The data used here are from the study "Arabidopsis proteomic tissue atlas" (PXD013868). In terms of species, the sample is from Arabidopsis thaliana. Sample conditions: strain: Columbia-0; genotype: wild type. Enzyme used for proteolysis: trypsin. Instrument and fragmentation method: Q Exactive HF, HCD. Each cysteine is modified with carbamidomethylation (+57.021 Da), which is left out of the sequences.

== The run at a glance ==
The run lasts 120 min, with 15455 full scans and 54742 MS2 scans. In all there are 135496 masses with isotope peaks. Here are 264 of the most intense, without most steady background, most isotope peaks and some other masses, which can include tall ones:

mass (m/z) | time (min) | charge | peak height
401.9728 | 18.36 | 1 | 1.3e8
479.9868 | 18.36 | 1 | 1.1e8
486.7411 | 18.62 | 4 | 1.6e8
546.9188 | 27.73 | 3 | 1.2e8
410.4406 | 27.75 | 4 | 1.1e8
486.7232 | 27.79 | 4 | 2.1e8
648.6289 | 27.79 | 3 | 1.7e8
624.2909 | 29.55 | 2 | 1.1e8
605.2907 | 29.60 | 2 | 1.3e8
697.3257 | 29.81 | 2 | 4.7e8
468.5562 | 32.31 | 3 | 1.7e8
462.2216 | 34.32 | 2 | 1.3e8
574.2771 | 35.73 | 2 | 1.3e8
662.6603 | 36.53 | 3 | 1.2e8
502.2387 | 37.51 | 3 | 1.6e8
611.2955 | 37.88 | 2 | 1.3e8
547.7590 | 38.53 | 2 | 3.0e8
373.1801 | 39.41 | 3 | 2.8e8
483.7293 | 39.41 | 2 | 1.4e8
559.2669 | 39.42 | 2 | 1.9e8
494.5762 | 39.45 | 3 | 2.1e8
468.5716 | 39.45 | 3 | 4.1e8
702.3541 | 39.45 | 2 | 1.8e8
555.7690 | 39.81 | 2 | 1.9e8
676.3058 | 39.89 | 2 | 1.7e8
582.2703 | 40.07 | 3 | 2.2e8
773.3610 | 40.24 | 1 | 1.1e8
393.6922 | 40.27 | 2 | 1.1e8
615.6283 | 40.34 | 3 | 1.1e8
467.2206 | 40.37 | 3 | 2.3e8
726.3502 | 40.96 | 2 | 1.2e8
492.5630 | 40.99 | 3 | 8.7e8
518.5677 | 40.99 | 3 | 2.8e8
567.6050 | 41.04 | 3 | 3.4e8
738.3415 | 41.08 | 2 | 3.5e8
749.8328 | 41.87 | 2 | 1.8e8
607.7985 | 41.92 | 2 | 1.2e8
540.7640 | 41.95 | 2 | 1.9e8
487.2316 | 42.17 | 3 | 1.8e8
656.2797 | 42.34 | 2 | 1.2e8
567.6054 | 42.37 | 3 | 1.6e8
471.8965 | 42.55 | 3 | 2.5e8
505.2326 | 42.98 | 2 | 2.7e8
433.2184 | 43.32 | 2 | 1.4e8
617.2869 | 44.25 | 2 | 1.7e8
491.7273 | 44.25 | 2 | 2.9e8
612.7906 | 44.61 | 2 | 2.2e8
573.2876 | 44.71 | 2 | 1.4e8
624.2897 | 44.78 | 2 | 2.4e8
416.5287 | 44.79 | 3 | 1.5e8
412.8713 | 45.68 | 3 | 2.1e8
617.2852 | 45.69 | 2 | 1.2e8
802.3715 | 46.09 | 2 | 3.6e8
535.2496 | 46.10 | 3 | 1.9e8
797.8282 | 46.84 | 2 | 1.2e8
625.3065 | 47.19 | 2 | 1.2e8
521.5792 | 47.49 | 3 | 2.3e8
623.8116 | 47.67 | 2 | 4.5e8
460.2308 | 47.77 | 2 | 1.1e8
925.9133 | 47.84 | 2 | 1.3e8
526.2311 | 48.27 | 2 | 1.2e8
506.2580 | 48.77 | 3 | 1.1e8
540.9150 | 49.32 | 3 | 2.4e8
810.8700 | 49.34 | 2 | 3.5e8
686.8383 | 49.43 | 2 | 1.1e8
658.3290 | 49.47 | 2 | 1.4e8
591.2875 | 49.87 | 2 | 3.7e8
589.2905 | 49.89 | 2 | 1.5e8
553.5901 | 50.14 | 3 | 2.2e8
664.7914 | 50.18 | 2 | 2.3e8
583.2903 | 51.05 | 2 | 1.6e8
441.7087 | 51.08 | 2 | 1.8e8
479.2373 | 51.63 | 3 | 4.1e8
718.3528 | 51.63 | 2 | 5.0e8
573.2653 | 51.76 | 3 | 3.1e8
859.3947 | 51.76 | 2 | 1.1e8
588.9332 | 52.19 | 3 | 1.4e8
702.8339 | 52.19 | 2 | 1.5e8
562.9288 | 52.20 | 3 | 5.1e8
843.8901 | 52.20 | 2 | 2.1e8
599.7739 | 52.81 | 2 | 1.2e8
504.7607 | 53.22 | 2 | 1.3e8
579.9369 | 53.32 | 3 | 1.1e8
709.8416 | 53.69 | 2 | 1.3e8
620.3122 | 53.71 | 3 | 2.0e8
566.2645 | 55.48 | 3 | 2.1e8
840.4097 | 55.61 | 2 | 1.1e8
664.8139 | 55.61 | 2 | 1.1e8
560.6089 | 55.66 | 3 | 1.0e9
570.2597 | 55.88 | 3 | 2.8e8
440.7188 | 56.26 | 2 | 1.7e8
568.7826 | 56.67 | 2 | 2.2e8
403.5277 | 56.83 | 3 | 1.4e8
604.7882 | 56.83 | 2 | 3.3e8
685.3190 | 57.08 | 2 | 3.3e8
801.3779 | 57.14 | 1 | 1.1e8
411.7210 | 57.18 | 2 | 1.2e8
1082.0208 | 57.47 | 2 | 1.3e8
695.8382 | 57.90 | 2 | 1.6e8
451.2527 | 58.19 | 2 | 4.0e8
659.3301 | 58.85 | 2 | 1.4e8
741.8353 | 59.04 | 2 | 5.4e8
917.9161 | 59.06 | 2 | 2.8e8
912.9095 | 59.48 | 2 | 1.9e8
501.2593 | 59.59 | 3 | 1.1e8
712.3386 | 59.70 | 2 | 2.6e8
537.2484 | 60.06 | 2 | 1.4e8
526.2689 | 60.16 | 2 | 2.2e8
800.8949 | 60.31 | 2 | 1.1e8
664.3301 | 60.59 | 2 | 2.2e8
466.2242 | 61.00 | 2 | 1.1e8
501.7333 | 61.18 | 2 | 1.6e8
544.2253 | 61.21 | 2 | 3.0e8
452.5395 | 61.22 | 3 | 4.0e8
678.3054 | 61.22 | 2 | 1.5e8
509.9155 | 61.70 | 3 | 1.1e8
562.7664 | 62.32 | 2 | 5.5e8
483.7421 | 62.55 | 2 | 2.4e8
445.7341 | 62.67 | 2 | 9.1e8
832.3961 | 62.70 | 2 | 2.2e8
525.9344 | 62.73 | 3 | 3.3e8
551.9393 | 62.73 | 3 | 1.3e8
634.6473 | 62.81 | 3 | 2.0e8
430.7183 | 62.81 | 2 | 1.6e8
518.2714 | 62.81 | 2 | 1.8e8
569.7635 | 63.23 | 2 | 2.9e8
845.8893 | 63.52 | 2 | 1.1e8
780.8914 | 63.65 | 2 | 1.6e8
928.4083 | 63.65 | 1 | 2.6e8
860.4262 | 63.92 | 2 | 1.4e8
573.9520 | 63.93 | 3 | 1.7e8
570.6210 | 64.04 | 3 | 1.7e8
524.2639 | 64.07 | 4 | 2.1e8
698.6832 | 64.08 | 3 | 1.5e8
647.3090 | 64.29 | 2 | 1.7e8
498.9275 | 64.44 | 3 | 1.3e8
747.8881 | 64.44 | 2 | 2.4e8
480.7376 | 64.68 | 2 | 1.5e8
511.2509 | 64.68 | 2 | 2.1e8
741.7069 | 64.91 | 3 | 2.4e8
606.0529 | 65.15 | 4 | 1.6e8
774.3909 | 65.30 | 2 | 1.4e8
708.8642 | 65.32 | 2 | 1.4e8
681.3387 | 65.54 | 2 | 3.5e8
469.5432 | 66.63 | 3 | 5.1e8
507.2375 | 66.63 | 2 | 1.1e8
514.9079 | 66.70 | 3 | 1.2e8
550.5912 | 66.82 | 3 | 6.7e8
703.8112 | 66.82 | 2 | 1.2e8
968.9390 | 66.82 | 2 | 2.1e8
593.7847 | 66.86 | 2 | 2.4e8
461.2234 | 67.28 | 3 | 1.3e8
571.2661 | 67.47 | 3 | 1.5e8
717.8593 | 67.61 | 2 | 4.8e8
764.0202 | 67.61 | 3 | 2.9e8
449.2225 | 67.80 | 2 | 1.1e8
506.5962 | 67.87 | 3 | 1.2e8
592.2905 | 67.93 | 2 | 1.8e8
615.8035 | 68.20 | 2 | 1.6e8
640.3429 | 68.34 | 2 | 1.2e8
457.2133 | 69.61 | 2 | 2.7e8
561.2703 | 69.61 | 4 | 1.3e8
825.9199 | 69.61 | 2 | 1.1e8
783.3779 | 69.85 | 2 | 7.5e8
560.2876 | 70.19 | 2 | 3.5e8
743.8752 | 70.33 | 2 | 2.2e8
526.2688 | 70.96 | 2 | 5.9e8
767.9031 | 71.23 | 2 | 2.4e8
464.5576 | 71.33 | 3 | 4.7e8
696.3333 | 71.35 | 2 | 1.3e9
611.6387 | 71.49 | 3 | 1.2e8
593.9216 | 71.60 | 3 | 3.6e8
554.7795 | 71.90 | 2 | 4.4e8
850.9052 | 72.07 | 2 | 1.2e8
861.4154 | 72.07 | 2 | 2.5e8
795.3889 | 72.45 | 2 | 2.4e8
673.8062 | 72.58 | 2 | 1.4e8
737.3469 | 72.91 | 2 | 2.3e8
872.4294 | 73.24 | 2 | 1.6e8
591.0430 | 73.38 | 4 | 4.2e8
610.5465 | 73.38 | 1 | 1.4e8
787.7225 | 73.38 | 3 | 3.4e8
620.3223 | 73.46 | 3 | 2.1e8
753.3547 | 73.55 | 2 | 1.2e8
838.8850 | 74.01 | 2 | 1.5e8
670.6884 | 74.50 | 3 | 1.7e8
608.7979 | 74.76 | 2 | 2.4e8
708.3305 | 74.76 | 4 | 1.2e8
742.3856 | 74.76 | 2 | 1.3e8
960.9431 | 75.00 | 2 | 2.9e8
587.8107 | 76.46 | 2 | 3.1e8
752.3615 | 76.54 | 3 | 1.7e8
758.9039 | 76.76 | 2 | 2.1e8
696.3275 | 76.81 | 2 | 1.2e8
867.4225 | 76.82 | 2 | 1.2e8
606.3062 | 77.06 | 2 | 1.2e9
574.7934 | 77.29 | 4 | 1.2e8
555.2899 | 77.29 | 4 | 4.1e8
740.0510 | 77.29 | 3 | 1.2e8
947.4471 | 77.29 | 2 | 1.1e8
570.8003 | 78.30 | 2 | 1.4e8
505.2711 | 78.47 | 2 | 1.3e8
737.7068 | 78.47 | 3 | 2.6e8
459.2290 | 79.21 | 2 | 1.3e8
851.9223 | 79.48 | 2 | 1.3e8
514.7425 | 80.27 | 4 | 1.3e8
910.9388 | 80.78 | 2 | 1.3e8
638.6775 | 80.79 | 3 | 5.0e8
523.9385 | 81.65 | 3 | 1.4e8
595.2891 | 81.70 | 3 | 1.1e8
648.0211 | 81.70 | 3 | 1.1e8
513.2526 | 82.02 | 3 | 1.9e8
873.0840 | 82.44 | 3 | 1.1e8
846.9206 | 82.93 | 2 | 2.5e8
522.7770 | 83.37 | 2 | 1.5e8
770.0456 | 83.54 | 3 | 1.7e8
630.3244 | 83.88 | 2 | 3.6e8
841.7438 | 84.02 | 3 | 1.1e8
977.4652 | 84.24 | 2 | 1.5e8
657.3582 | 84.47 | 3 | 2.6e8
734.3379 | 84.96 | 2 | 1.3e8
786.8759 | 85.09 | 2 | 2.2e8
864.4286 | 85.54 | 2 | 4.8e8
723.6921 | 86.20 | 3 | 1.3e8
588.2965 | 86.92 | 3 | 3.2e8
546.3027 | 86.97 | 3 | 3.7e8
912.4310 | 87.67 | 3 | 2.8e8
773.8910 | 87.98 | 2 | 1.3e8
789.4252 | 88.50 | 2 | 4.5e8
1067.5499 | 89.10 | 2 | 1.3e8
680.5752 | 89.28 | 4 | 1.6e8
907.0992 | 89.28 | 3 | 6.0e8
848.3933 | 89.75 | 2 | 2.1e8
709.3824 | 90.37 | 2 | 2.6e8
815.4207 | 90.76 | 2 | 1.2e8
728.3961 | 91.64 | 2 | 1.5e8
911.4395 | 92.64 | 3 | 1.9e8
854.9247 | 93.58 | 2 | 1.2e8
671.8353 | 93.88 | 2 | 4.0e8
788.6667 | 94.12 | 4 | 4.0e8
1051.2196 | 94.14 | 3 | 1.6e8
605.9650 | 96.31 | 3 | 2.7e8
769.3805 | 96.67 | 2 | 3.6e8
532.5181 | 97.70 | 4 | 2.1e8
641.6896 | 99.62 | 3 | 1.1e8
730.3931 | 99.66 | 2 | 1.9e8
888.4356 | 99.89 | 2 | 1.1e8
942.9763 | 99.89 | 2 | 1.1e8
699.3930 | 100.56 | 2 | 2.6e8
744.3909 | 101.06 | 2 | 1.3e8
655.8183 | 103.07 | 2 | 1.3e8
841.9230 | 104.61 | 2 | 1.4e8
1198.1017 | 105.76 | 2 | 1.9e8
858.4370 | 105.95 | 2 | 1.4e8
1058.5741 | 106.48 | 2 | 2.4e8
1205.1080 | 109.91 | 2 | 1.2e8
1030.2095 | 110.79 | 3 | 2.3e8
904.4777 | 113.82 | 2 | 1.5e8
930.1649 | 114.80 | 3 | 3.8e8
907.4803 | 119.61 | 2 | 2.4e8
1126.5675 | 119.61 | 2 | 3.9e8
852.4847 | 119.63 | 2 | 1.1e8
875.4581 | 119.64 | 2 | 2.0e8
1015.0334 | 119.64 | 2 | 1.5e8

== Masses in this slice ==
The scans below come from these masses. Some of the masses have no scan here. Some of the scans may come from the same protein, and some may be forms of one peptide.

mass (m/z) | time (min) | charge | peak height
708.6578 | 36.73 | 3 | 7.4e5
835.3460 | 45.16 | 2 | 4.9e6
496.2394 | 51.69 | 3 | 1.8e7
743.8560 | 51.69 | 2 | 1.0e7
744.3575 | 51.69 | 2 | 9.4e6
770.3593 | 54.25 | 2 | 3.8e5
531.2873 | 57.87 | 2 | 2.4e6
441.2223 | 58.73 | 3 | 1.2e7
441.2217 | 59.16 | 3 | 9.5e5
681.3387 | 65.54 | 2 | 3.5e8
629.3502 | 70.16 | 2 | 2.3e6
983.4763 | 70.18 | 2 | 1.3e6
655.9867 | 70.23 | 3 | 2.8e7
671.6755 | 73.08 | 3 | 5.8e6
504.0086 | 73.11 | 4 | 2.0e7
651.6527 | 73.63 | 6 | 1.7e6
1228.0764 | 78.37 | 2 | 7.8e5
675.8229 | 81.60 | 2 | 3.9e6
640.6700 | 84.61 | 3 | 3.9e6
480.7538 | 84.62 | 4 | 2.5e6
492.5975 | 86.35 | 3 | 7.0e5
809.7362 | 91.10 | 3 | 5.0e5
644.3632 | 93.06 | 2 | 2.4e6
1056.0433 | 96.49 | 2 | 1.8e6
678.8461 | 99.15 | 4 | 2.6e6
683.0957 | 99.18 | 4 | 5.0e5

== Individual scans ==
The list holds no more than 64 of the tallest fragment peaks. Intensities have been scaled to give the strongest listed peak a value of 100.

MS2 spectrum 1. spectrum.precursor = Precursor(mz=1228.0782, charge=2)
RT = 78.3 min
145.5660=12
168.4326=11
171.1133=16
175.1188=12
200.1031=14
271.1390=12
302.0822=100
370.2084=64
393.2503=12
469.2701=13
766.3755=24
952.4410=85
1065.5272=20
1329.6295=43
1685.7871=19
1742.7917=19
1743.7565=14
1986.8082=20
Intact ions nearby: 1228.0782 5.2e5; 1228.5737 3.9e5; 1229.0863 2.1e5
Peak annotations:
* 171.1133 = b2
* 200.1031 = internal AQ
* 271.1390 = internal AAQ
* 370.2084 = b4
* 393.2503 = y3
* 469.2701 = b5
* 766.3755 = y8
* 952.4410 = y10
* 1065.5272 = y11
* 1329.6295 = y13
* 1685.7871 = y16
* 1742.7917 = y17
Best hit: VAAQVEDGPCVTYIGEGGSGN(deam)FVK
Assignment confidence: strong
From: 6-phosphogluconate dehydrogenase, decarboxylating 1, chloroplastic (PGD1, Q9SH69) (or a close relative)

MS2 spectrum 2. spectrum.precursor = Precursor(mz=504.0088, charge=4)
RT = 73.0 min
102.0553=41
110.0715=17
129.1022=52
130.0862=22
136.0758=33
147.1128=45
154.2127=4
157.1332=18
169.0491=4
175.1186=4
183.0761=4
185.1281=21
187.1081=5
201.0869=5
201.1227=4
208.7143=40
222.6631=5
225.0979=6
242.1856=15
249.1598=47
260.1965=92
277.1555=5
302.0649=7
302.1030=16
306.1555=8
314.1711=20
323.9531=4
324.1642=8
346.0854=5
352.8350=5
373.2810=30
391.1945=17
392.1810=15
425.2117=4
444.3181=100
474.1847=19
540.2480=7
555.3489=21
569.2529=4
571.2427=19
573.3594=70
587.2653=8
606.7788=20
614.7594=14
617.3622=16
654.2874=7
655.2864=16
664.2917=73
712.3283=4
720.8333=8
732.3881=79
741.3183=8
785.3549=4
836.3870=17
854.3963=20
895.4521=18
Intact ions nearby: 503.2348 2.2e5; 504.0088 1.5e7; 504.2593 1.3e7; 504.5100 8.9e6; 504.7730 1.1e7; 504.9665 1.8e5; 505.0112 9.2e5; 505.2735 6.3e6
Peak annotations:
* 102.0553 = imm(E)
* 110.0715 = imm(H)
* 129.1022 = y1-H2O
* 130.0862 = y1-NH3
* 147.1128 = y1
* 157.1332 = internal AI-CO
* 183.0761 = internal EA-H2O
* 185.1281 = internal AI
* 187.1081 = b2
* 201.0869 = internal EA
* 201.1227 = internal SL
* 222.6631 = y4++
* 225.0979 = internal SH
* 242.1856 = y2-H2O
* 260.1965 = y2
* 306.1555 = b3-H2O
* 314.1711 = internal LEA
* 324.1642 = b3
* 346.0854 = internal DDD
* 373.2810 = y3
* 425.2117 = b4
* 444.3181 = y4
* 474.1847 = internal KDDD
* 540.2480 = b5
* 555.3489 = y5-H2O
* 573.3594 = y5
* 606.7788 = b11++
* 654.2874 = b6
* 655.2864 = b12-H2O++
* 664.2917 = b12++
* 712.3283 = b13-NH3++
* 720.8333 = b13++
* 741.3183 = b7
* 785.3549 = b14++
* 836.3870 = b8-H2O
* 854.3963 = b8
Best hit: VSHTDNSLKDDDLEAILK
Assignment confidence: very strong
From: hypothetical protein (AT9943_LOCUS22108, A0A7G2FJ09)
Apparently also in the isolation window: LYDLLSER [z=2] - y1 175.1186, b2 277.1555, y3 391.1945, b3 392.1810, y5 617.3622, y6 732.3881, y7 895.4521

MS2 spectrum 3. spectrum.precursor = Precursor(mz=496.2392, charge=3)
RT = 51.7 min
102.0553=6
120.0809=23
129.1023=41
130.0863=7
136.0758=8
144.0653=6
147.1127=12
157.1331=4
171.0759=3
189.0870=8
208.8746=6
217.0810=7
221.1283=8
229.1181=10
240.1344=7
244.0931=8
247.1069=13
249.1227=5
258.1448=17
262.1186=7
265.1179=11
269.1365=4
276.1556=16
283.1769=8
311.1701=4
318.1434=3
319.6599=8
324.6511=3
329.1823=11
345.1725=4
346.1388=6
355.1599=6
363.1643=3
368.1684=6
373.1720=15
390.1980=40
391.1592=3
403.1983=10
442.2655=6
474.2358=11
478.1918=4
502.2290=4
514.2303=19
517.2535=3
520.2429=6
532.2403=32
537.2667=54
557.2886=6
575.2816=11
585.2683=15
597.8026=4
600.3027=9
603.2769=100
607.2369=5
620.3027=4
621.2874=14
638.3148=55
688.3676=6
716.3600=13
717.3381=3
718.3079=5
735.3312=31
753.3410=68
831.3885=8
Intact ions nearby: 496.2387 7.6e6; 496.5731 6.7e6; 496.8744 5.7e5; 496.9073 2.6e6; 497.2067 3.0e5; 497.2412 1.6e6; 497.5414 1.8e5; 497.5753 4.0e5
Peak annotations:
* 102.0553 = a1
* 120.0809 = imm(F)
* 129.1023 = y1-H2O
* 130.0863 = y1-NH3
* 136.0758 = imm(Y)
* 147.1127 = y1
* 189.0870 = internal DT-CO
* 217.0810 = internal DT
* 221.1283 = internal TF-CO
* 229.1181 = internal LD
* 244.0931 = internal NE
* 249.1227 = internal TF
* 258.1448 = y2-H2O
* 262.1186 = internal FN
* 265.1179 = a2
* 269.1365 = y4++
* 276.1556 = y2
* 311.1701 = internal KEA-H2O
* 319.6599 = y5++
* 329.1823 = internal KEA
* 363.1643 = internal TFN
* 368.1684 = y6-H2O++
* 373.1720 = y3-NH3
* 390.1980 = y3
* 391.1592 = internal FNE
* 403.1983 = b3-H2O
* 442.2655 = internal KEAL
* 478.1918 = internal DTFN
* 520.2429 = y4-NH3
* 532.2403 = b4-H2O
* 537.2667 = y4
* 597.8026 = y10++
* 603.2769 = b5-H2O
* 620.3027 = y5-H2O
* 621.2874 = b5
* 638.3148 = y5
* 716.3600 = b6-H2O
* 717.3381 = b6-NH3
* 735.3312 = y6-H2O
* 753.3410 = y6
* 831.3885 = b7-H2O
Best hit: EYKEALDTFNEK
Assignment confidence: very strong
From: Expressed protein (At2g36410, Q9SJR4)

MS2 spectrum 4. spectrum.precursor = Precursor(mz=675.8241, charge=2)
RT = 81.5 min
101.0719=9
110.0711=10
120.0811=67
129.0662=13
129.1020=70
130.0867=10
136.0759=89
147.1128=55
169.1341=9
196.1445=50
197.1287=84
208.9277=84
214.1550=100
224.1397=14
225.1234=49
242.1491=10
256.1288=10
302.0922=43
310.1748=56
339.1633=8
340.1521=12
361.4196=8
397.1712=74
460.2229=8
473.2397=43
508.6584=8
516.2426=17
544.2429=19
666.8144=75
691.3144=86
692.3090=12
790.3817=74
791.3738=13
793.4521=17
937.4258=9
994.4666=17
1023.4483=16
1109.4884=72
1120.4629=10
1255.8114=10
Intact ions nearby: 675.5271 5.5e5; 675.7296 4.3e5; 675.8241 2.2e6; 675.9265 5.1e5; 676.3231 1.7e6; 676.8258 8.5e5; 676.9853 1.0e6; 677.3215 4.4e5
Peak annotations:
* 101.0719 = a1
* 120.0811 = imm(F)
* 129.1020 = y1-H2O
* 130.0867 = y1-NH3
* 136.0759 = imm(Y)
* 147.1128 = y1
* 214.1550 = a2
* 224.1397 = b2-H2O
* 225.1234 = b2-NH3
* 242.1491 = b2
* 310.1748 = y2
* 339.1633 = b3-H2O
* 340.1521 = b3-NH3
* 397.1712 = b4-NH3
* 460.2229 = y7-H2O++
* 473.2397 = y3
* 544.2429 = b5-NH3
* 666.8144 = parent-H2O++
* 691.3144 = y5
* 790.3817 = y6
* 994.4666 = y8
* 1023.4483 = b9-H2O
* 1109.4884 = y9
Best hit: QIDGFVSMYYK
Assignment confidence: very strong
From: DNA polymerase alpha catalytic subunit (POLA, Q9FHA3)

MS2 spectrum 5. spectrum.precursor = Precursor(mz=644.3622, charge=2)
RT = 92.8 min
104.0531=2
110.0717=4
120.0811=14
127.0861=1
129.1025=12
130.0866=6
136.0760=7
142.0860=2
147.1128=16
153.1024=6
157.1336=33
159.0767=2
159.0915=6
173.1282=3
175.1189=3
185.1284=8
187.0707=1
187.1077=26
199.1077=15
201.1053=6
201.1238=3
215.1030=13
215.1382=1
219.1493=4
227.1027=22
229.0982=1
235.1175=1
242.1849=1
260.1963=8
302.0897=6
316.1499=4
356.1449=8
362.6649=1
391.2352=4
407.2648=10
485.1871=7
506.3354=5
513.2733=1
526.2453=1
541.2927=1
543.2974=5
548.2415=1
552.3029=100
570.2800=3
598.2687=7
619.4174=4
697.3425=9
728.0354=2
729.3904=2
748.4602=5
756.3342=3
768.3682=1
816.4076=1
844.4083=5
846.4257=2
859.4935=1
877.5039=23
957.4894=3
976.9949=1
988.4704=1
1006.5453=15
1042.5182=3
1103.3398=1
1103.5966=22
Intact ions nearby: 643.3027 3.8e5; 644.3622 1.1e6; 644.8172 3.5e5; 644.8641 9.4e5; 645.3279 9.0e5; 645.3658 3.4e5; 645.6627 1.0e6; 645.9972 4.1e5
Peak annotations:
* 120.0811 = imm(F)
* 129.1025 = y1-H2O
* 130.0866 = y1-NH3
* 147.1128 = y1
* 157.1336 = a2
* 185.1284 = b2
* 199.1077 = internal PE-CO
* 227.1027 = internal PE
* 242.1849 = y2-H2O
* 260.1963 = y2
* 356.1449 = internal PEE
* 407.2648 = y3
* 485.1871 = internal PEEE
* 506.3354 = y4
* 543.2974 = y9-H2O++
* 552.3029 = y9++
* 598.2687 = internal PEEEL
* 619.4174 = y5
* 697.3425 = internal PEEELV
* 748.4602 = y6
* 859.4935 = y7-H2O
* 877.5039 = y7
* 1006.5453 = y8
* 1103.5966 = y9
Best hit: AIPEEELVFLK
Assignment confidence: very strong
From: CDPK-related kinase 6 (CRK6, Q9SG12)

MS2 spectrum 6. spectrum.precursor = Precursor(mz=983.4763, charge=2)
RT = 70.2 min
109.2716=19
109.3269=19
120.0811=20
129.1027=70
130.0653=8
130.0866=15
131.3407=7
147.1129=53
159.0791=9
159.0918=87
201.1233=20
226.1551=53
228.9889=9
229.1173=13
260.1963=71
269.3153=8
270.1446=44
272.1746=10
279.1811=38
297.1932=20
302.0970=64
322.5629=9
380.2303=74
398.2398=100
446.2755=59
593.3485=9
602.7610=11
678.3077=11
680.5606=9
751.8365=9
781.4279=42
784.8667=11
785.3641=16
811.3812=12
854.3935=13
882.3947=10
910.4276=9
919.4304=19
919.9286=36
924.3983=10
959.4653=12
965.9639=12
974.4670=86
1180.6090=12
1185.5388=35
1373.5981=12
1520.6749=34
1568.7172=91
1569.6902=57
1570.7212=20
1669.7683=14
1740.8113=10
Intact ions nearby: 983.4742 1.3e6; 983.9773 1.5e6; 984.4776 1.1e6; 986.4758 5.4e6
Peak annotations:
* 120.0811 = imm(F)
* 129.1027 = y1-H2O
* 130.0866 = y1-NH3
* 147.1129 = y1
* 159.0918 = imm(W)
* 226.1551 = b2
* 260.1963 = y2
* 270.1446 = internal PAT
* 279.1811 = b3-H2O
* 297.1932 = b3
* 380.2303 = b4-H2O
* 398.2398 = b4
* 446.2755 = y3
* 593.3485 = y4
* 678.3077 = b13-H2O++
* 751.8365 = b14-H2O++
* 781.4279 = y6
* 784.8667 = y13++
* 785.3641 = y13++ iso1
* 910.4276 = b16++
* 919.4304 = y16++
* 919.9286 = y16++ iso1
* 974.4670 = parent-H2O++
* 1185.5388 = b11
* 1373.5981 = b13
* 1520.6749 = b14
* 1568.7172 = y13
* 1669.7683 = y14
* 1740.8113 = y15
Best hit: KPATPETEESDSTFWLK
Assignment confidence: very strong
From: DNA polymerase alpha catalytic subunit (POLA, Q9FHA3)

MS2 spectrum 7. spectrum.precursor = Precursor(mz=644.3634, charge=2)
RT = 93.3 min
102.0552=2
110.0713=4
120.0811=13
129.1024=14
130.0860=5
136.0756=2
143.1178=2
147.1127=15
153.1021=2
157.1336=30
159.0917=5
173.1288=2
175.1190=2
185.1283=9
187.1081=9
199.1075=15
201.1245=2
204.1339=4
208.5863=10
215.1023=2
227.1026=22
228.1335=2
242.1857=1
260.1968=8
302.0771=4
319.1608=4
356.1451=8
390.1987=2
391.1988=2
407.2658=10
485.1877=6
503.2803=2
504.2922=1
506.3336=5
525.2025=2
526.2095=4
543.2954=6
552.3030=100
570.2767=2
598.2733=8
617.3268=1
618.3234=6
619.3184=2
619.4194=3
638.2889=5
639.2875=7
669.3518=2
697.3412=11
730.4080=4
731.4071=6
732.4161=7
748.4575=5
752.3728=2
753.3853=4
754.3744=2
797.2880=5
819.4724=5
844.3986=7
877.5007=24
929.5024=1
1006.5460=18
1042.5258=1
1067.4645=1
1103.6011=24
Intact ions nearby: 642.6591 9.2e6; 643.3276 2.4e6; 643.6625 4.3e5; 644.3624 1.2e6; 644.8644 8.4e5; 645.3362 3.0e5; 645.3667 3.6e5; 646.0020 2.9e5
The same precursor as scan 5. The peaks in common include scan 5's y3, y4, y5, y6, y7, y8, y9 and y9++.
Peak annotations:
* 102.0552 = imm(E)
* 120.0811 = imm(F)
* 129.1024 = y1-H2O
* 130.0860 = y1-NH3
* 147.1127 = y1
* 157.1336 = a2
* 185.1283 = b2
* 199.1075 = internal PE-CO
* 227.1026 = internal PE
* 242.1857 = y2-H2O
* 260.1968 = y2
* 356.1451 = internal PEE
* 407.2658 = y3
* 485.1877 = internal PEEE
* 506.3336 = y4
* 543.2954 = y9-H2O++
* 552.3030 = y9++
* 598.2733 = internal PEEEL
* 619.4194 = y5
* 697.3412 = internal PEEELV
* 748.4575 = y6
* 877.5007 = y7
* 1006.5460 = y8
* 1103.6011 = y9
Best hit: AIPEEELVFLK
Assignment confidence: very strong
From: CDPK-related kinase 6 (CRK6, Q9SG12)

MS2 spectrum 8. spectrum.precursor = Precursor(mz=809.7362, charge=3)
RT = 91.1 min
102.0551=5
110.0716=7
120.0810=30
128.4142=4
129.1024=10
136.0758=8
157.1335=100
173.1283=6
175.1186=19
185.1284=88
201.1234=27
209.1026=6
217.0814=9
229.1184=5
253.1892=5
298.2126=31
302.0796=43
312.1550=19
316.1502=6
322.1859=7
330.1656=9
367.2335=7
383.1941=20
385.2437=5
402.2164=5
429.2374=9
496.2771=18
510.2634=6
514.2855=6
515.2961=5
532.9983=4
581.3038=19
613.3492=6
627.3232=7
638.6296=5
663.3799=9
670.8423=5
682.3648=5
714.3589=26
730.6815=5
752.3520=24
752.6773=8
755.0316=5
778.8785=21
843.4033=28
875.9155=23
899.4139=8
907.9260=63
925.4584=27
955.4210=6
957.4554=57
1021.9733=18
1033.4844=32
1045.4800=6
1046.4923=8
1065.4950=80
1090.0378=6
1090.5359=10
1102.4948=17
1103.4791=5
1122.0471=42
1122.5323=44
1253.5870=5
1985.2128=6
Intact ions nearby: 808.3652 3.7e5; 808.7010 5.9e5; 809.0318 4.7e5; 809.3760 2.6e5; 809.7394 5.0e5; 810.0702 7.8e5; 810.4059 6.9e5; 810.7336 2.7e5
Peak annotations:
* 102.0551 = imm(E)
* 120.0810 = imm(F)
* 157.1335 = a2
* 173.1283 = internal IS-CO
* 175.1186 = y1
* 185.1284 = b2
* 201.1234 = internal IS
* 217.0814 = internal SE
* 229.1184 = internal EV
* 298.2126 = b3
* 312.1550 = internal ISE-H2O
* 316.1502 = internal SEV
* 322.1859 = y2
* 330.1656 = internal ISE
* 367.2335 = b4-H2O
* 385.2437 = b4
* 402.2164 = y3-NH3
* 496.2771 = b5-H2O
* 514.2855 = b5
* 613.3492 = b6
* 627.3232 = y10++
* 670.8423 = y11++
* 714.3589 = y12++
* 778.8785 = y13++
* 843.4033 = y14++
* 899.4139 = y15-NH3++
* 907.9260 = y15++
* 925.4584 = y16-CH4SO++
* 957.4554 = y16++
* 1021.9733 = y17++
* 1065.4950 = y18++
* 1090.0378 = y19-CH4SO++
* 1090.5359 = y19-CH4SO++ iso1
* 1122.0471 = y19++
Best hit: AIISEVEEESSSSRPM(ox)IFPFR
Assignment confidence: very strong
From: Protein BOBBER 1 (BOB1, Q9LV09)

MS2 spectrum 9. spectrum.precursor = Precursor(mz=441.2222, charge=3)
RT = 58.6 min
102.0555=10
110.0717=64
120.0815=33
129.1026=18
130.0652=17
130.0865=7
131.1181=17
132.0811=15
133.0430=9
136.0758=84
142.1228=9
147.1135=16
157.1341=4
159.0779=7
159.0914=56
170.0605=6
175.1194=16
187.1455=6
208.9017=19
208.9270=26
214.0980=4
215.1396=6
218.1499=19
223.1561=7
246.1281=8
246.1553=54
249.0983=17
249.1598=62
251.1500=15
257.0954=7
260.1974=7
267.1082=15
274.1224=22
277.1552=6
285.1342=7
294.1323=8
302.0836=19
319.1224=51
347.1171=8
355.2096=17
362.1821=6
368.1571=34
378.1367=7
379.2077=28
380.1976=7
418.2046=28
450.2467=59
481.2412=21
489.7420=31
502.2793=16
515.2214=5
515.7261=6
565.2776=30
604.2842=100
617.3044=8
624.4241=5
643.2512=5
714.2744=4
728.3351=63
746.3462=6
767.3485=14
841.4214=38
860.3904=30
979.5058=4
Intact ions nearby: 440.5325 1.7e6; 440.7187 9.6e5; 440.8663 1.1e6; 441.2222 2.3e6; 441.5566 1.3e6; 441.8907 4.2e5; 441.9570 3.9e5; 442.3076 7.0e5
Peak annotations:
* 102.0555 = imm(E)
* 110.0717 = imm(H)
* 120.0815 = imm(F)
* 136.0758 = imm(Y)
* 175.1194 = y1
* 187.1455 = a2
* 215.1396 = b2
* 362.1821 = y3-NH3
* 368.1571 = internal TEH
* 379.2077 = y3
* 450.2467 = y4
* 481.2412 = b4
* 489.7420 = y8++
* 565.2776 = y5
* 728.3351 = y6
* 841.4214 = y7
Best hit: LTEHLYDAGFR
Assignment confidence: very strong
From: Methyltransferase type 11 domain-containing protein (AXX17_At2g27950, A0A178VRB6)
Apparently also in the isolation window: ICWNEDFHAK [z=3] - y1 147.1135, y2 218.1499, b2 274.1224, y3 355.2096, y4 502.2793, y5 617.3044, y6 746.3462, y7 860.3904

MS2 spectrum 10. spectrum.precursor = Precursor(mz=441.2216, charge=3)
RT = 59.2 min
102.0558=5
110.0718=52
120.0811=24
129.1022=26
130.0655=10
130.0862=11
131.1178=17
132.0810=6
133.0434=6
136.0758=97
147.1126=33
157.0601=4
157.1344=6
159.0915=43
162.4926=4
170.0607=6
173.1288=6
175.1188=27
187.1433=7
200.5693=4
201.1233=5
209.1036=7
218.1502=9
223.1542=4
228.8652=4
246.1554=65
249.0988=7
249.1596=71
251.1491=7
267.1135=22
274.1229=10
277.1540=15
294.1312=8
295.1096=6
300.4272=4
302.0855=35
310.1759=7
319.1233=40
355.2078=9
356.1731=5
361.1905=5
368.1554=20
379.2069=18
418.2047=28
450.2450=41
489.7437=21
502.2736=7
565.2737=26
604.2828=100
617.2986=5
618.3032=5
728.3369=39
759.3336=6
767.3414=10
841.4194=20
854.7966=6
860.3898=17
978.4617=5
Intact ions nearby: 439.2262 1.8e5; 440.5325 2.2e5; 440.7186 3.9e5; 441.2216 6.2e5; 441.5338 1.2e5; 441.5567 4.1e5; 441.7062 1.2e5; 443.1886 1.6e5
Same precursor as scan 9. The peaks in common include scan 9's y1, y3, y4, y5, y6, y7 and y8++.
Peak annotations:
* 102.0558 = imm(E)
* 110.0718 = imm(H)
* 120.0811 = imm(F)
* 136.0758 = imm(Y)
* 175.1188 = y1
* 187.1433 = a2
* 368.1554 = internal TEH
* 379.2069 = y3
* 450.2450 = y4
* 489.7437 = y8++
* 565.2737 = y5
* 728.3369 = y6
* 841.4194 = y7
Best hit: LTEHLYDAGFR
Assignment confidence: very strong
From: Methyltransferase type 11 domain-containing protein (AXX17_At2g27950, A0A178VRB6)

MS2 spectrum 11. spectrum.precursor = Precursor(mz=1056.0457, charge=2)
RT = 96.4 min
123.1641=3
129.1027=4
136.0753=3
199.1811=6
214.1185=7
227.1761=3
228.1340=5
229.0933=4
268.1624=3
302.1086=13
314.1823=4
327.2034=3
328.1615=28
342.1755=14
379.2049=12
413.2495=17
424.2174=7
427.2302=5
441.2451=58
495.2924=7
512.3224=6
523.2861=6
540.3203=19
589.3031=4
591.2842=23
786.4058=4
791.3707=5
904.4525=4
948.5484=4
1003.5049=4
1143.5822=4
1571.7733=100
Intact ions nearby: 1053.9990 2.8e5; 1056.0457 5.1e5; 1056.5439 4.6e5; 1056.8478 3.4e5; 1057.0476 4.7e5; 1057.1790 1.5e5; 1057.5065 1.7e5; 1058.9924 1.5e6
Peak annotations:
* 214.1185 = b2
* 228.1340 = internal NL
* 229.0933 = internal NN
* 327.2034 = internal NLV
* 328.1615 = b3
* 342.1755 = internal NNL
* 379.2049 = y3
* 413.2495 = a4
* 424.2174 = b4-NH3
* 441.2451 = b4
* 512.3224 = a5
* 523.2861 = b5-NH3
* 540.3203 = b5
* 591.2842 = y5
* 791.3707 = y7
* 904.4525 = y8
* 1003.5049 = y9
* 1571.7733 = y14
Best hit: VNNLVPENVEVLAEPDFGR
Assignment confidence: very strong
From: PHD-type domain-containing protein (C24_LOCUS9971, A0A5S9X4K9)

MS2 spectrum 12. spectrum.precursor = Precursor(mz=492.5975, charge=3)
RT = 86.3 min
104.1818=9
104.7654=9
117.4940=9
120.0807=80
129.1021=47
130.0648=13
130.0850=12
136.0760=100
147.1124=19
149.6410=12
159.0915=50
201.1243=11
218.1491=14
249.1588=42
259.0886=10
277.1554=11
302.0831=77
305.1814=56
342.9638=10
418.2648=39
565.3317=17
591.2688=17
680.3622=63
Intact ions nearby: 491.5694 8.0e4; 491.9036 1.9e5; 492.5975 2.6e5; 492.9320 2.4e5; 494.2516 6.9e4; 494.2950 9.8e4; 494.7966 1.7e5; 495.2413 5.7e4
Peak annotations:
* 120.0807 = imm(F)
* 129.1021 = y1-H2O
* 130.0850 = y1-NH3
* 136.0760 = imm(Y)
* 147.1124 = y1
* 201.1243 = y2-NH3
* 218.1491 = y2
* 249.1588 = a2
* 277.1554 = b2
* 305.1814 = y3
* 418.2648 = y4
* 565.3317 = y5
* 680.3622 = y6
Best hit: YLKDYIDFISAK
Assignment confidence: very strong
From: Exostosin GT47 domain-containing protein (AXX17_At5g25780, A0A178ULD4)

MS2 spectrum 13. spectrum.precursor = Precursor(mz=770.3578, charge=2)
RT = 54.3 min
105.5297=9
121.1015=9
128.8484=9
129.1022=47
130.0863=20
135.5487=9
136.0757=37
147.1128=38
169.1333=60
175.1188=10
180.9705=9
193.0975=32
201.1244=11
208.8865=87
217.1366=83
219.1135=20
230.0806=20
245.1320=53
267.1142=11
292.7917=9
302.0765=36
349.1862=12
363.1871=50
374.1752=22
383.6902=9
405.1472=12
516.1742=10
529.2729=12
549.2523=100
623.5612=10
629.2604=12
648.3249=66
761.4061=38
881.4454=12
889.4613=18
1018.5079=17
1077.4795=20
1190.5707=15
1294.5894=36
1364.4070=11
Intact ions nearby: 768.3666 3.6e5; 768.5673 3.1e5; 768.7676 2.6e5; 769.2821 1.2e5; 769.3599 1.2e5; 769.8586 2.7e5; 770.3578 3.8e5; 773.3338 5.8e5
Peak annotations:
* 129.1022 = y1-H2O
* 130.0863 = y1-NH3
* 147.1128 = y1
* 217.1366 = a2
* 245.1320 = b2
* 363.1871 = y3
* 374.1752 = b3
* 405.1472 = internal M(ox)EQ
* 549.2523 = y5
* 648.3249 = y6
* 761.4061 = y7
* 889.4613 = y8
* 1018.5079 = y9
* 1294.5894 = y11
Best hit: LMEM(ox)EQLVGESEK via the M+1 peak
Assignment confidence: very strong
From: Expressed protein (At2g36410, Q9SJR4)

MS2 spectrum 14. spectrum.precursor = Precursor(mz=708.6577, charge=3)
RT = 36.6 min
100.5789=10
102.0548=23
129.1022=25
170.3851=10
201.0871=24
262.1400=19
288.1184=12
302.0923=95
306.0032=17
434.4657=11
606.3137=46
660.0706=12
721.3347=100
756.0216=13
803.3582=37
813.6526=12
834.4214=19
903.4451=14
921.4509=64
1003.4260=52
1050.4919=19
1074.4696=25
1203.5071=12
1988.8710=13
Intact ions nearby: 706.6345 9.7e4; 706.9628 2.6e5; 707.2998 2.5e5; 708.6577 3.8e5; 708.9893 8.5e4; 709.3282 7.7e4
Peak annotations:
* 102.0548 = imm(E)
* 129.1022 = y1-H2O
* 201.0871 = internal EA
* 262.1400 = y2
* 288.1184 = internal EAS
* 606.3137 = y6
* 721.3347 = y7
* 803.3582 = b8
* 834.4214 = y8
* 903.4451 = y9-H2O
* 921.4509 = y9
* 1003.4260 = b10
* 1050.4919 = y10
* 1074.4696 = b11
* 1203.5071 = b12
Best hit: KEASGSQDAEAESIDGSTVDK
Assignment confidence: strong
From: hypothetical protein (AT9943_LOCUS22108, A0A7G2FJ09)

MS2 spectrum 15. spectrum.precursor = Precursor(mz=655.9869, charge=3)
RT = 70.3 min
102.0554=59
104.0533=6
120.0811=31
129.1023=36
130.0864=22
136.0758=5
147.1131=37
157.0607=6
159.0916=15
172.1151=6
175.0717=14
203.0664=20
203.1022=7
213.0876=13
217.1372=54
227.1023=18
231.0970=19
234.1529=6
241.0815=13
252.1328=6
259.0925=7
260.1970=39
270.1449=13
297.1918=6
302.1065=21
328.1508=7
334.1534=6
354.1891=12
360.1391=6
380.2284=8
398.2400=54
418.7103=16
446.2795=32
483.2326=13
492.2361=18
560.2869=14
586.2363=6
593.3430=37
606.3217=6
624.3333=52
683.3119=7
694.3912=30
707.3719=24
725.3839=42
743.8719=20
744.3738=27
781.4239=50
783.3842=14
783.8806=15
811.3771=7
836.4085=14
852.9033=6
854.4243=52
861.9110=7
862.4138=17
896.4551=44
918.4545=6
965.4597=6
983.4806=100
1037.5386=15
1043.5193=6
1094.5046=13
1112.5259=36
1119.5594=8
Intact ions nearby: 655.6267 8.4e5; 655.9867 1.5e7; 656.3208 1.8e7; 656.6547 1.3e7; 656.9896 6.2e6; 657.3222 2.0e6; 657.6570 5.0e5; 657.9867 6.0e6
The same neutral mass as scan 6, in a different charge state and at about the same time. The peaks in common include scan 6's b3, b4, y1, y2, y3, y4 and y6.
Peak annotations:
* 102.0554 = imm(E)
* 120.0811 = imm(F)
* 129.1023 = y1-H2O
* 130.0864 = y1-NH3
* 147.1131 = y1
* 159.0916 = imm(W)
* 175.0717 = internal SD-CO
* 203.0664 = internal SD
* 203.1022 = internal ET-CO
* 213.0876 = internal ET-H2O
* 227.1023 = internal PE
* 231.0970 = internal ET
* 241.0815 = internal EE-H2O
* 252.1328 = internal PAT-H2O
* 259.0925 = internal EE
* 260.1970 = y2
* 270.1449 = internal PAT
* 297.1918 = b3
* 328.1508 = internal TPE
* 334.1534 = internal FW
* 354.1891 = b7-H2O++
* 360.1391 = internal ETE
* 380.2284 = b4-H2O
* 398.2400 = b4
* 418.7103 = b8-H2O++
* 446.2795 = y3
* 483.2326 = b9-H2O++
* 492.2361 = b9++
* 586.2363 = internal PETEE
* 593.3430 = y4
* 606.3217 = b6-H2O
* 624.3333 = b6
* 694.3912 = y5
* 707.3719 = b7-H2O
* 725.3839 = b7
* 781.4239 = y6
* 836.4085 = b8-H2O
* 854.4243 = b8
* 896.4551 = y7
* 965.4597 = b9-H2O
* 983.4806 = parent++
* 1094.5046 = y9-H2O
* 1112.5259 = y9
Best hit: KPATPETEESDSTFWLK
Assignment confidence: very strong
From: DNA polymerase alpha catalytic subunit (POLA, Q9FHA3)

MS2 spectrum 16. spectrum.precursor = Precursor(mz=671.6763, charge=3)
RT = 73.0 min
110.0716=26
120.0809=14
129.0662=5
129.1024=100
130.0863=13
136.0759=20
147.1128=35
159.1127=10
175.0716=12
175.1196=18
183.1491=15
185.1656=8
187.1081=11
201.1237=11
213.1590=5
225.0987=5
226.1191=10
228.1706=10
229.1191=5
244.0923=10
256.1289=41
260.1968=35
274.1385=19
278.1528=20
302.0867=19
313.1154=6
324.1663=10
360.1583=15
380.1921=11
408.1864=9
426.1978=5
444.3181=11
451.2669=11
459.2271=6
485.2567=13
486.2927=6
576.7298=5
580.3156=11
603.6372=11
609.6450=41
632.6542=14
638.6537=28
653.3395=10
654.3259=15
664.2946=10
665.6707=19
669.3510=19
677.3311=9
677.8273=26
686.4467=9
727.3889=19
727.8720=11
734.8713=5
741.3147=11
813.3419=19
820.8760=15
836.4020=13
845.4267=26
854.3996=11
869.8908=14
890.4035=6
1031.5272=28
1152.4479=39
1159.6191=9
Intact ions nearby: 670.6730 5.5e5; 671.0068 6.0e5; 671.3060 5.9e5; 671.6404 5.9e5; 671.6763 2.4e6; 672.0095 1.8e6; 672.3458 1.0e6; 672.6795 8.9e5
Same neutral mass as scan 2, in a different charge state and at about the same time. The peaks in common include that scan's b2, b3, b7, b8, b12++, y1, y2 and y4.
Peak annotations:
* 110.0716 = imm(H)
* 129.1024 = y1-H2O
* 130.0863 = y1-NH3
* 147.1128 = y1
* 159.1127 = a2
* 187.1081 = b2
* 260.1968 = y2
* 324.1663 = b3
* 444.3181 = y4
* 580.3156 = y10++
* 609.6450 = y16+++
* 638.6537 = y17+++
* 664.2946 = b12++
* 665.6707 = parent-H2O+++
* 686.4467 = y6
* 741.3147 = b7
* 820.8760 = b15++
* 845.4267 = y15++
* 854.3996 = b8
* 1031.5272 = y9
* 1159.6191 = y10
Best hit: VSHTDNSLKDDDLEAILK
Assignment confidence: very strong
From: hypothetical protein (AT9943_LOCUS22108, A0A7G2FJ09)

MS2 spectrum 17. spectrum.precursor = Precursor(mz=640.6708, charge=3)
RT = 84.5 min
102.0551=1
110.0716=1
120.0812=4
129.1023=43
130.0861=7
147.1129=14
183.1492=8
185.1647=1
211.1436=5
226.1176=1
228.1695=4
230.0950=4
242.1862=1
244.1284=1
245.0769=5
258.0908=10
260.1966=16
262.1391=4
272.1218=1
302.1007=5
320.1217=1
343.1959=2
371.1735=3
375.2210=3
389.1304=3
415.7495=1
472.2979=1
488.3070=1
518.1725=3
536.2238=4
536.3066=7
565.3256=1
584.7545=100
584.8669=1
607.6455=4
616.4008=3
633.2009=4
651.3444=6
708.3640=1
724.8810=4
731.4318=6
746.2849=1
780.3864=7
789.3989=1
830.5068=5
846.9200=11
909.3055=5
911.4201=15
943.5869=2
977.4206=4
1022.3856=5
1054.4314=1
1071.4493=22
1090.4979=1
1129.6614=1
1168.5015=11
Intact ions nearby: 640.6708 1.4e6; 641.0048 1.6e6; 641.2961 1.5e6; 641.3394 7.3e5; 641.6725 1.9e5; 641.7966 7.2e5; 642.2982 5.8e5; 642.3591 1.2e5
Peak annotations:
* 102.0551 = imm(E)
* 120.0812 = imm(F)
* 129.1023 = y1-H2O
* 130.0861 = y1-NH3
* 147.1129 = y1
* 211.1436 = b2-NH3
* 228.1695 = b2
* 244.1284 = y2-H2O
* 262.1391 = y2
* 320.1217 = internal FGD
* 343.1959 = b3
* 375.2210 = y3
* 415.7495 = y7++
* 472.2979 = y8++
* 488.3070 = y4
* 565.3256 = y10++
* 607.6455 = y16+++
* 616.4008 = y5
* 651.3444 = y12++
* 724.8810 = y13++
* 731.4318 = y6
* 780.3864 = y14-H2O++
* 789.3989 = y14++
* 830.5068 = y7
* 846.9200 = y15++
* 943.5869 = y8
* 977.4206 = b9
* 1090.4979 = b10
* 1129.6614 = y10
Best hit: VKDEFGDGELVDKILDK
Assignment confidence: very strong
From: 6-phosphogluconate dehydrogenase, decarboxylating 1, chloroplastic (PGD1, Q9SH69)
Apparently also in the isolation window: IPCMEDFELK [z=2] - y2 260.1966, b3 371.1735, y4 536.3066, b6 746.2849, y7 911.4201, y8 1071.4493, y9 1168.5015

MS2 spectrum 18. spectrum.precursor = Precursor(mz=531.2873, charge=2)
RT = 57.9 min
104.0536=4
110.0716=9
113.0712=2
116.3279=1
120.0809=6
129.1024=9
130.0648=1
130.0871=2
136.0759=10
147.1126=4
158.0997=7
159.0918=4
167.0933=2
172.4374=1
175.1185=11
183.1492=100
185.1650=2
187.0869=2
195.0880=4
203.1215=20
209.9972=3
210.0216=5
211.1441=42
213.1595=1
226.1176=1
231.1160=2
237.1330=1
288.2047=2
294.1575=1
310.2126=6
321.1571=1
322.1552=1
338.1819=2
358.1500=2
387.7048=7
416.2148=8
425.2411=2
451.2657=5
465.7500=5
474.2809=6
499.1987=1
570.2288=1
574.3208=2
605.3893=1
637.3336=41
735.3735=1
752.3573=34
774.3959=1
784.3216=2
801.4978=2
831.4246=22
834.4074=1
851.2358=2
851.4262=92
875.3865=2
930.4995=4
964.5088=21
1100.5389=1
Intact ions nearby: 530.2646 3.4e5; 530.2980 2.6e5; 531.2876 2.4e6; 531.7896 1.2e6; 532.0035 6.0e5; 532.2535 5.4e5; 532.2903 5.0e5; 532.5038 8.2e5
Peak annotations:
* 136.0759 = imm(Y)
* 175.1185 = y1
* 183.1492 = a2
* 185.1650 = internal IV-CO
* 211.1441 = b2
* 213.1595 = internal IV
* 310.2126 = b3
* 321.1571 = y2-NH3
* 338.1819 = y2
* 425.2411 = b4
* 451.2657 = y3
* 637.3336 = y5
* 752.3573 = y6
* 851.4262 = y7
* 964.5088 = y8
Best hit: PIVDGELYR
Assignment confidence: very strong
From: Protein BOBBER 1 (BOB1, Q9LV09)

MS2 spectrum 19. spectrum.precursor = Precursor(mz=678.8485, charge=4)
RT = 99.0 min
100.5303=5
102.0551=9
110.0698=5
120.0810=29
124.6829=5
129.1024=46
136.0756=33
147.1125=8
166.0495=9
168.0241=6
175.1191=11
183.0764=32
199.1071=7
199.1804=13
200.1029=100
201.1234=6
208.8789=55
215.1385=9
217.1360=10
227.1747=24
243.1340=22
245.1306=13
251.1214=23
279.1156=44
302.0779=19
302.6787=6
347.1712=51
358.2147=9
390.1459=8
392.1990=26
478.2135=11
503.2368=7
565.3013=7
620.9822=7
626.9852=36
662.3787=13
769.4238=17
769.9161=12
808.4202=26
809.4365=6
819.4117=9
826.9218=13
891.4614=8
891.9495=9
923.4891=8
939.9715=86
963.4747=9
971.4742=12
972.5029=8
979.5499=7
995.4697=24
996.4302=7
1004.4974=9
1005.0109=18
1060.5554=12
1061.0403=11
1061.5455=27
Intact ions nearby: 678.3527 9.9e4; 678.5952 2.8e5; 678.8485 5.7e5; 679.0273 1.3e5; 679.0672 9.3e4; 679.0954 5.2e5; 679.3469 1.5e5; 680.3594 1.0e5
Peak annotations:
* 102.0551 = imm(E)
* 110.0698 = imm(H)
* 120.0810 = imm(F)
* 175.1191 = y1
* 183.0764 = b2-NH3
* 199.1804 = internal LL-CO
* 200.1029 = b2
* 215.1385 = internal LT
* 217.1360 = internal ML-CO
* 227.1747 = internal LL
* 243.1340 = internal LE
* 245.1306 = internal ML
* 251.1214 = internal FM-CO
* 279.1156 = internal FM
* 347.1712 = b3
* 358.2147 = internal MLL
* 392.1990 = internal FML
* 478.2135 = b4
* 626.9852 = y17+++
* 662.3787 = y6
* 769.4238 = y14++
* 809.4365 = y7
* 826.9218 = y15++
* 891.4614 = y16++
* 923.4891 = y8
* 939.9715 = y17++
* 1004.4974 = y18++
* 1060.5554 = y9
* 1061.0403 = y19++
* 1061.5455 = y19++ iso1
Best hit: AQFMLLEPEDGGLHLHNFTTALTR via the M+1 peak
Assignment confidence: very strong
From: CDPK-related kinase 6 (CRK6, Q9SG12)

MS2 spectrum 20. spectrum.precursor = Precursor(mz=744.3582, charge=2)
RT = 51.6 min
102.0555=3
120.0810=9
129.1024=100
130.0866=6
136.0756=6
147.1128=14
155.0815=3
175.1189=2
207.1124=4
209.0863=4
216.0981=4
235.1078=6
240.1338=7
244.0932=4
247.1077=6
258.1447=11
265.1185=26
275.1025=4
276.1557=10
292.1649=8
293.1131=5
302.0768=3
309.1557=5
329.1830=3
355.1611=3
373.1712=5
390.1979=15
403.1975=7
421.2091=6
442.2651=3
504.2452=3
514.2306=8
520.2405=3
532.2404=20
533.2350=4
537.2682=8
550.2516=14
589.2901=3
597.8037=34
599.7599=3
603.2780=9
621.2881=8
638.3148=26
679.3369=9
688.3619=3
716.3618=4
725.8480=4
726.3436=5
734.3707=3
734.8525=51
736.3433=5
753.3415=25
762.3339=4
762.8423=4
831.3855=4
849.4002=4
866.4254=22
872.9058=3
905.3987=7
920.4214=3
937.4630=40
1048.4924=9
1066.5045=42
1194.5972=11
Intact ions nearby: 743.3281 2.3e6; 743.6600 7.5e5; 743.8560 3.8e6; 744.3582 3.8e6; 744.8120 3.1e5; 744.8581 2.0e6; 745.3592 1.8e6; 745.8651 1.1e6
Peak annotations:
* 102.0555 = a1
* 120.0810 = imm(F)
* 129.1024 = y1-H2O
* 130.0866 = y1-NH3
* 136.0756 = imm(Y)
* 147.1128 = y1
* 216.0981 = internal NE-CO
* 244.0932 = internal NE
* 258.1447 = y2-H2O
* 265.1185 = a2
* 275.1025 = b2-H2O
* 276.1557 = y2
* 292.1649 = internal YK
* 293.1131 = b2
* 329.1830 = internal KEA
* 373.1712 = y3-NH3
* 390.1979 = y3
* 403.1975 = b3-H2O
* 421.2091 = b3
* 442.2651 = internal KEAL
* 520.2405 = y4-NH3
* 532.2404 = b4-H2O
* 537.2682 = y4
* 550.2516 = b4
* 589.2901 = y10-NH3++
* 597.8037 = y10++
* 603.2780 = b5-H2O
* 621.2881 = b5
* 638.3148 = y5
* 679.3369 = y11++
* 716.3618 = b6-H2O
* 734.3707 = b6
* 734.8525 = parent-H2O++
* 753.3415 = y6
* 831.3855 = b7-H2O
* 849.4002 = b7
* 866.4254 = y7
* 937.4630 = y8
* 1048.4924 = y9-H2O
* 1066.5045 = y9
* 1194.5972 = y10
Best hit: EYKEALDTFNEK via the M+1 peak
Assignment confidence: very strong
From: Expressed protein (At2g36410, Q9SJR4)

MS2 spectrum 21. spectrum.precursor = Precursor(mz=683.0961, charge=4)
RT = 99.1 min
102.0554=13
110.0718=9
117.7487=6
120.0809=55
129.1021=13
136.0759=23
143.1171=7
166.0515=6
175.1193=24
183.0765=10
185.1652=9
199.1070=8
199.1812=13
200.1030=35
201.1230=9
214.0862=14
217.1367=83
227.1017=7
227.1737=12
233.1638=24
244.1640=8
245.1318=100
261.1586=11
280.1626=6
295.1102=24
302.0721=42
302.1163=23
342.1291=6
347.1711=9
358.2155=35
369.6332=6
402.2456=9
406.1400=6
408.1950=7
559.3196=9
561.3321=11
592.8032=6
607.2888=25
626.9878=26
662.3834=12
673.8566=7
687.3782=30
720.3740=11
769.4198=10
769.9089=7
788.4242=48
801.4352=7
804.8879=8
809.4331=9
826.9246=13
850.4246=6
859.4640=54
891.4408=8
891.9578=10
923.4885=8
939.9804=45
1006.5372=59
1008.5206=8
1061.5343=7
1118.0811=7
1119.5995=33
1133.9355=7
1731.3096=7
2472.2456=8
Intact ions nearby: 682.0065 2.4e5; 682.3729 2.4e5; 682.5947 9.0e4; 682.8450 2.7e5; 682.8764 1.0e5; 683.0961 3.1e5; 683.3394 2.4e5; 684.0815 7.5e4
Peak annotations:
* 102.0554 = imm(E)
* 110.0718 = imm(H)
* 120.0809 = imm(F)
* 175.1193 = y1
* 183.0765 = b2-NH3
* 200.1030 = b2
* 342.1291 = internal PED
* 347.1711 = b3
* 408.1950 = internal FM(ox)L
* 561.3321 = y5
* 607.2888 = b5
* 626.9878 = y17+++
* 662.3834 = y6
* 720.3740 = b6
* 769.4198 = y14++
* 826.9246 = y15++
* 891.4408 = y16++
* 923.4885 = y8
* 939.9804 = y17++
Best hit: AQFM(ox)LLEPEDGGLHLHNFTTALTR via the M+2 peak
Assignment confidence: very strong
From: CDPK-related kinase 6 (CRK6, Q9SG12)

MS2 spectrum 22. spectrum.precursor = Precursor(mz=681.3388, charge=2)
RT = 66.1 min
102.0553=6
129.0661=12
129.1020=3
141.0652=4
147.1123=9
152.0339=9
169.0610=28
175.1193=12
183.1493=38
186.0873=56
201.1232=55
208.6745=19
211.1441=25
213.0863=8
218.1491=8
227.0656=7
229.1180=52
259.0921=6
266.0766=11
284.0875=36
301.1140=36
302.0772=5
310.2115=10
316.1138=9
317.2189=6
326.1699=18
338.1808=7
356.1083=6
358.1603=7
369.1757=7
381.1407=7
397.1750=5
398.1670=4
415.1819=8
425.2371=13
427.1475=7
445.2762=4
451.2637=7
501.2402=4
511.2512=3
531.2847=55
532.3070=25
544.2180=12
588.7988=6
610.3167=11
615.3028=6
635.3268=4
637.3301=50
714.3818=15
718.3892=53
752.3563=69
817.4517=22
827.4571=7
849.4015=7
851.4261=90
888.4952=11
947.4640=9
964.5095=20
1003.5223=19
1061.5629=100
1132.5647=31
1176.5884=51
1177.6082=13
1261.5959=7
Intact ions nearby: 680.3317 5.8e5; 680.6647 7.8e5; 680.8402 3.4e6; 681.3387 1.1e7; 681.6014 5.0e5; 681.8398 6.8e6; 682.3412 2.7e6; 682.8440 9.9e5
Relative to scan 18, the neutral mass is about 300.10 Da heavier. The peaks in common include that scan's y1, y2, y3, y5, y6, y7 and y8. Shifted by that mass: scan 18's b2 to 511.2512 (b5 here), b3 to 610.3167 (b6 here).
Peak annotations:
* 102.0553 = imm(E)
* 169.0610 = b2-NH3
* 175.1193 = y1
* 183.1493 = internal PI-CO
* 186.0873 = b2
* 211.1441 = internal PI
* 213.0863 = internal DP
* 284.0875 = b3-NH3
* 301.1140 = b3
* 310.2115 = internal PIV
* 326.1699 = internal DPI
* 338.1808 = y2
* 381.1407 = b4-NH3
* 398.1670 = b4
* 415.1819 = internal DGEL
* 425.2371 = internal DPIV
* 451.2637 = y3
* 511.2512 = b5
* 531.2847 = y9++
* 588.7988 = y10++
* 610.3167 = b6
* 637.3301 = y5
* 752.3563 = y6
* 851.4261 = y7
* 964.5095 = y8
* 1061.5629 = y9
* 1176.5884 = y10
Best hit: GQDPIVDGELYR
Assignment confidence: very strong
From: Protein BOBBER 1 (BOB1, Q9LV09)

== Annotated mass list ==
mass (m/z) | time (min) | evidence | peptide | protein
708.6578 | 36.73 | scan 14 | KEASGSQDAEAESIDGSTVDK | hypothetical protein (A0A7G2FJ09)
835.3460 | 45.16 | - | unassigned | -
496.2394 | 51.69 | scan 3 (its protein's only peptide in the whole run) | EYKEALDTFNEK | Expressed protein (Q9SJR4) (rests on one peptide)
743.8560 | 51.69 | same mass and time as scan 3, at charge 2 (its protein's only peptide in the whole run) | EYKEALDTFNEK | Expressed protein (Q9SJR4) (rests on one peptide)
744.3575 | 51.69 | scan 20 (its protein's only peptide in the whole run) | EYKEALDTFNEK via the M+1 peak | Expressed protein (Q9SJR4) (rests on one peptide)
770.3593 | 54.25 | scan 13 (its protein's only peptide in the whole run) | LMEM(ox)EQLVGESEK via the M+1 peak | Expressed protein (Q9SJR4) (rests on one peptide)
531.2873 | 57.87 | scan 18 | PIVDGELYR | BOB1
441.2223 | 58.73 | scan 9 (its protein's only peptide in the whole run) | LTEHLYDAGFR | Methyltransferase type 11 domain-containing protein (A0A178VRB6) (rests on one peptide)
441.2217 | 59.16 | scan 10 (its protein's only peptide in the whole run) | LTEHLYDAGFR | Methyltransferase type 11 domain-containing protein (A0A178VRB6) (rests on one peptide)
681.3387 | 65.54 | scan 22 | GQDPIVDGELYR | BOB1
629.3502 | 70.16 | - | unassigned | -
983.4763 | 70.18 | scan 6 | KPATPETEESDSTFWLK | POLA
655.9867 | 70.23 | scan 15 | KPATPETEESDSTFWLK | POLA
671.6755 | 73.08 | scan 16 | VSHTDNSLKDDDLEAILK | hypothetical protein (A0A7G2FJ09)
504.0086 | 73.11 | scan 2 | VSHTDNSLKDDDLEAILK | hypothetical protein (A0A7G2FJ09)
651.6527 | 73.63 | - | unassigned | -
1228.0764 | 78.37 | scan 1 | VAAQVEDGPCVTYIGEGGSGN(deam)FVK | PGD1 (or a close relative)
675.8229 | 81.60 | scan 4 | QIDGFVSMYYK | POLA
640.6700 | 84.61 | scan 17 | VKDEFGDGELVDKILDK | PGD1
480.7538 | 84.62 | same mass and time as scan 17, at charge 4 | VKDEFGDGELVDKILDK | PGD1
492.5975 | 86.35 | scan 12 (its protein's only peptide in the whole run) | YLKDYIDFISAK | Exostosin GT47 domain-containing protein (A0A178ULD4) (rests on one peptide)
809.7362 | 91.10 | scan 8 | AIISEVEEESSSSRPM(ox)IFPFR | BOB1
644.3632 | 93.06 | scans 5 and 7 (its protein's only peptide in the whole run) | AIPEEELVFLK | CRK6 (rests on one peptide)
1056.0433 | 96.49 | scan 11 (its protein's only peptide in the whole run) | VNNLVPENVEVLAEPDFGR | PHD-type domain-containing protein (A0A5S9X4K9) (rests on one peptide)
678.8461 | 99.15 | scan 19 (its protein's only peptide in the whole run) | AQFMLLEPEDGGLHLHNFTTALTR via the M+1 peak | CRK6 (rests on one peptide)
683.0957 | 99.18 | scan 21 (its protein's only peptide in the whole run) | AQFM(ox)LLEPEDGGLHLHNFTTALTR via the M+2 peak | CRK6 (rests on one peptide)

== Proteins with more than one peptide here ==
- Scans 1 and 17: 2 peptides of 6-phosphogluconate dehydrogenase, decarboxylating 1, chloroplastic (PGD1, Q9SH69). These scans cover residues 165-188 and 246-262 of its 487 residues. 1 of the peptides could also come from a close relative.
- Scans 2, 14 and 16: 2 peptides of hypothetical protein (AT9943_LOCUS22108, A0A7G2FJ09). These scans cover residues 361-378 and 506-526 of its 625 residues.
- Scans 3, 13 and 20: 2 peptides of Expressed protein (At2g36410, Q9SJR4). These scans cover residues 145-156 and 167-179 of its 195 residues.
- Scans 4, 6 and 15: 2 peptides of DNA polymerase alpha catalytic subunit (POLA, Q9FHA3). These scans cover residues 1356-1372 and 1399-1409 of its 1524 residues.
- Scans 5, 7, 19 and 21: 2 peptides of CDPK-related kinase 6 (CRK6, Q9SG12). These scans cover residues 441-475 of its 594 residues.
- Scans 8, 18 and 22: 3 peptides of Protein BOBBER 1 (BOB1, Q9LV09). These scans cover residues 2-22 and 186-197 of its 304 residues.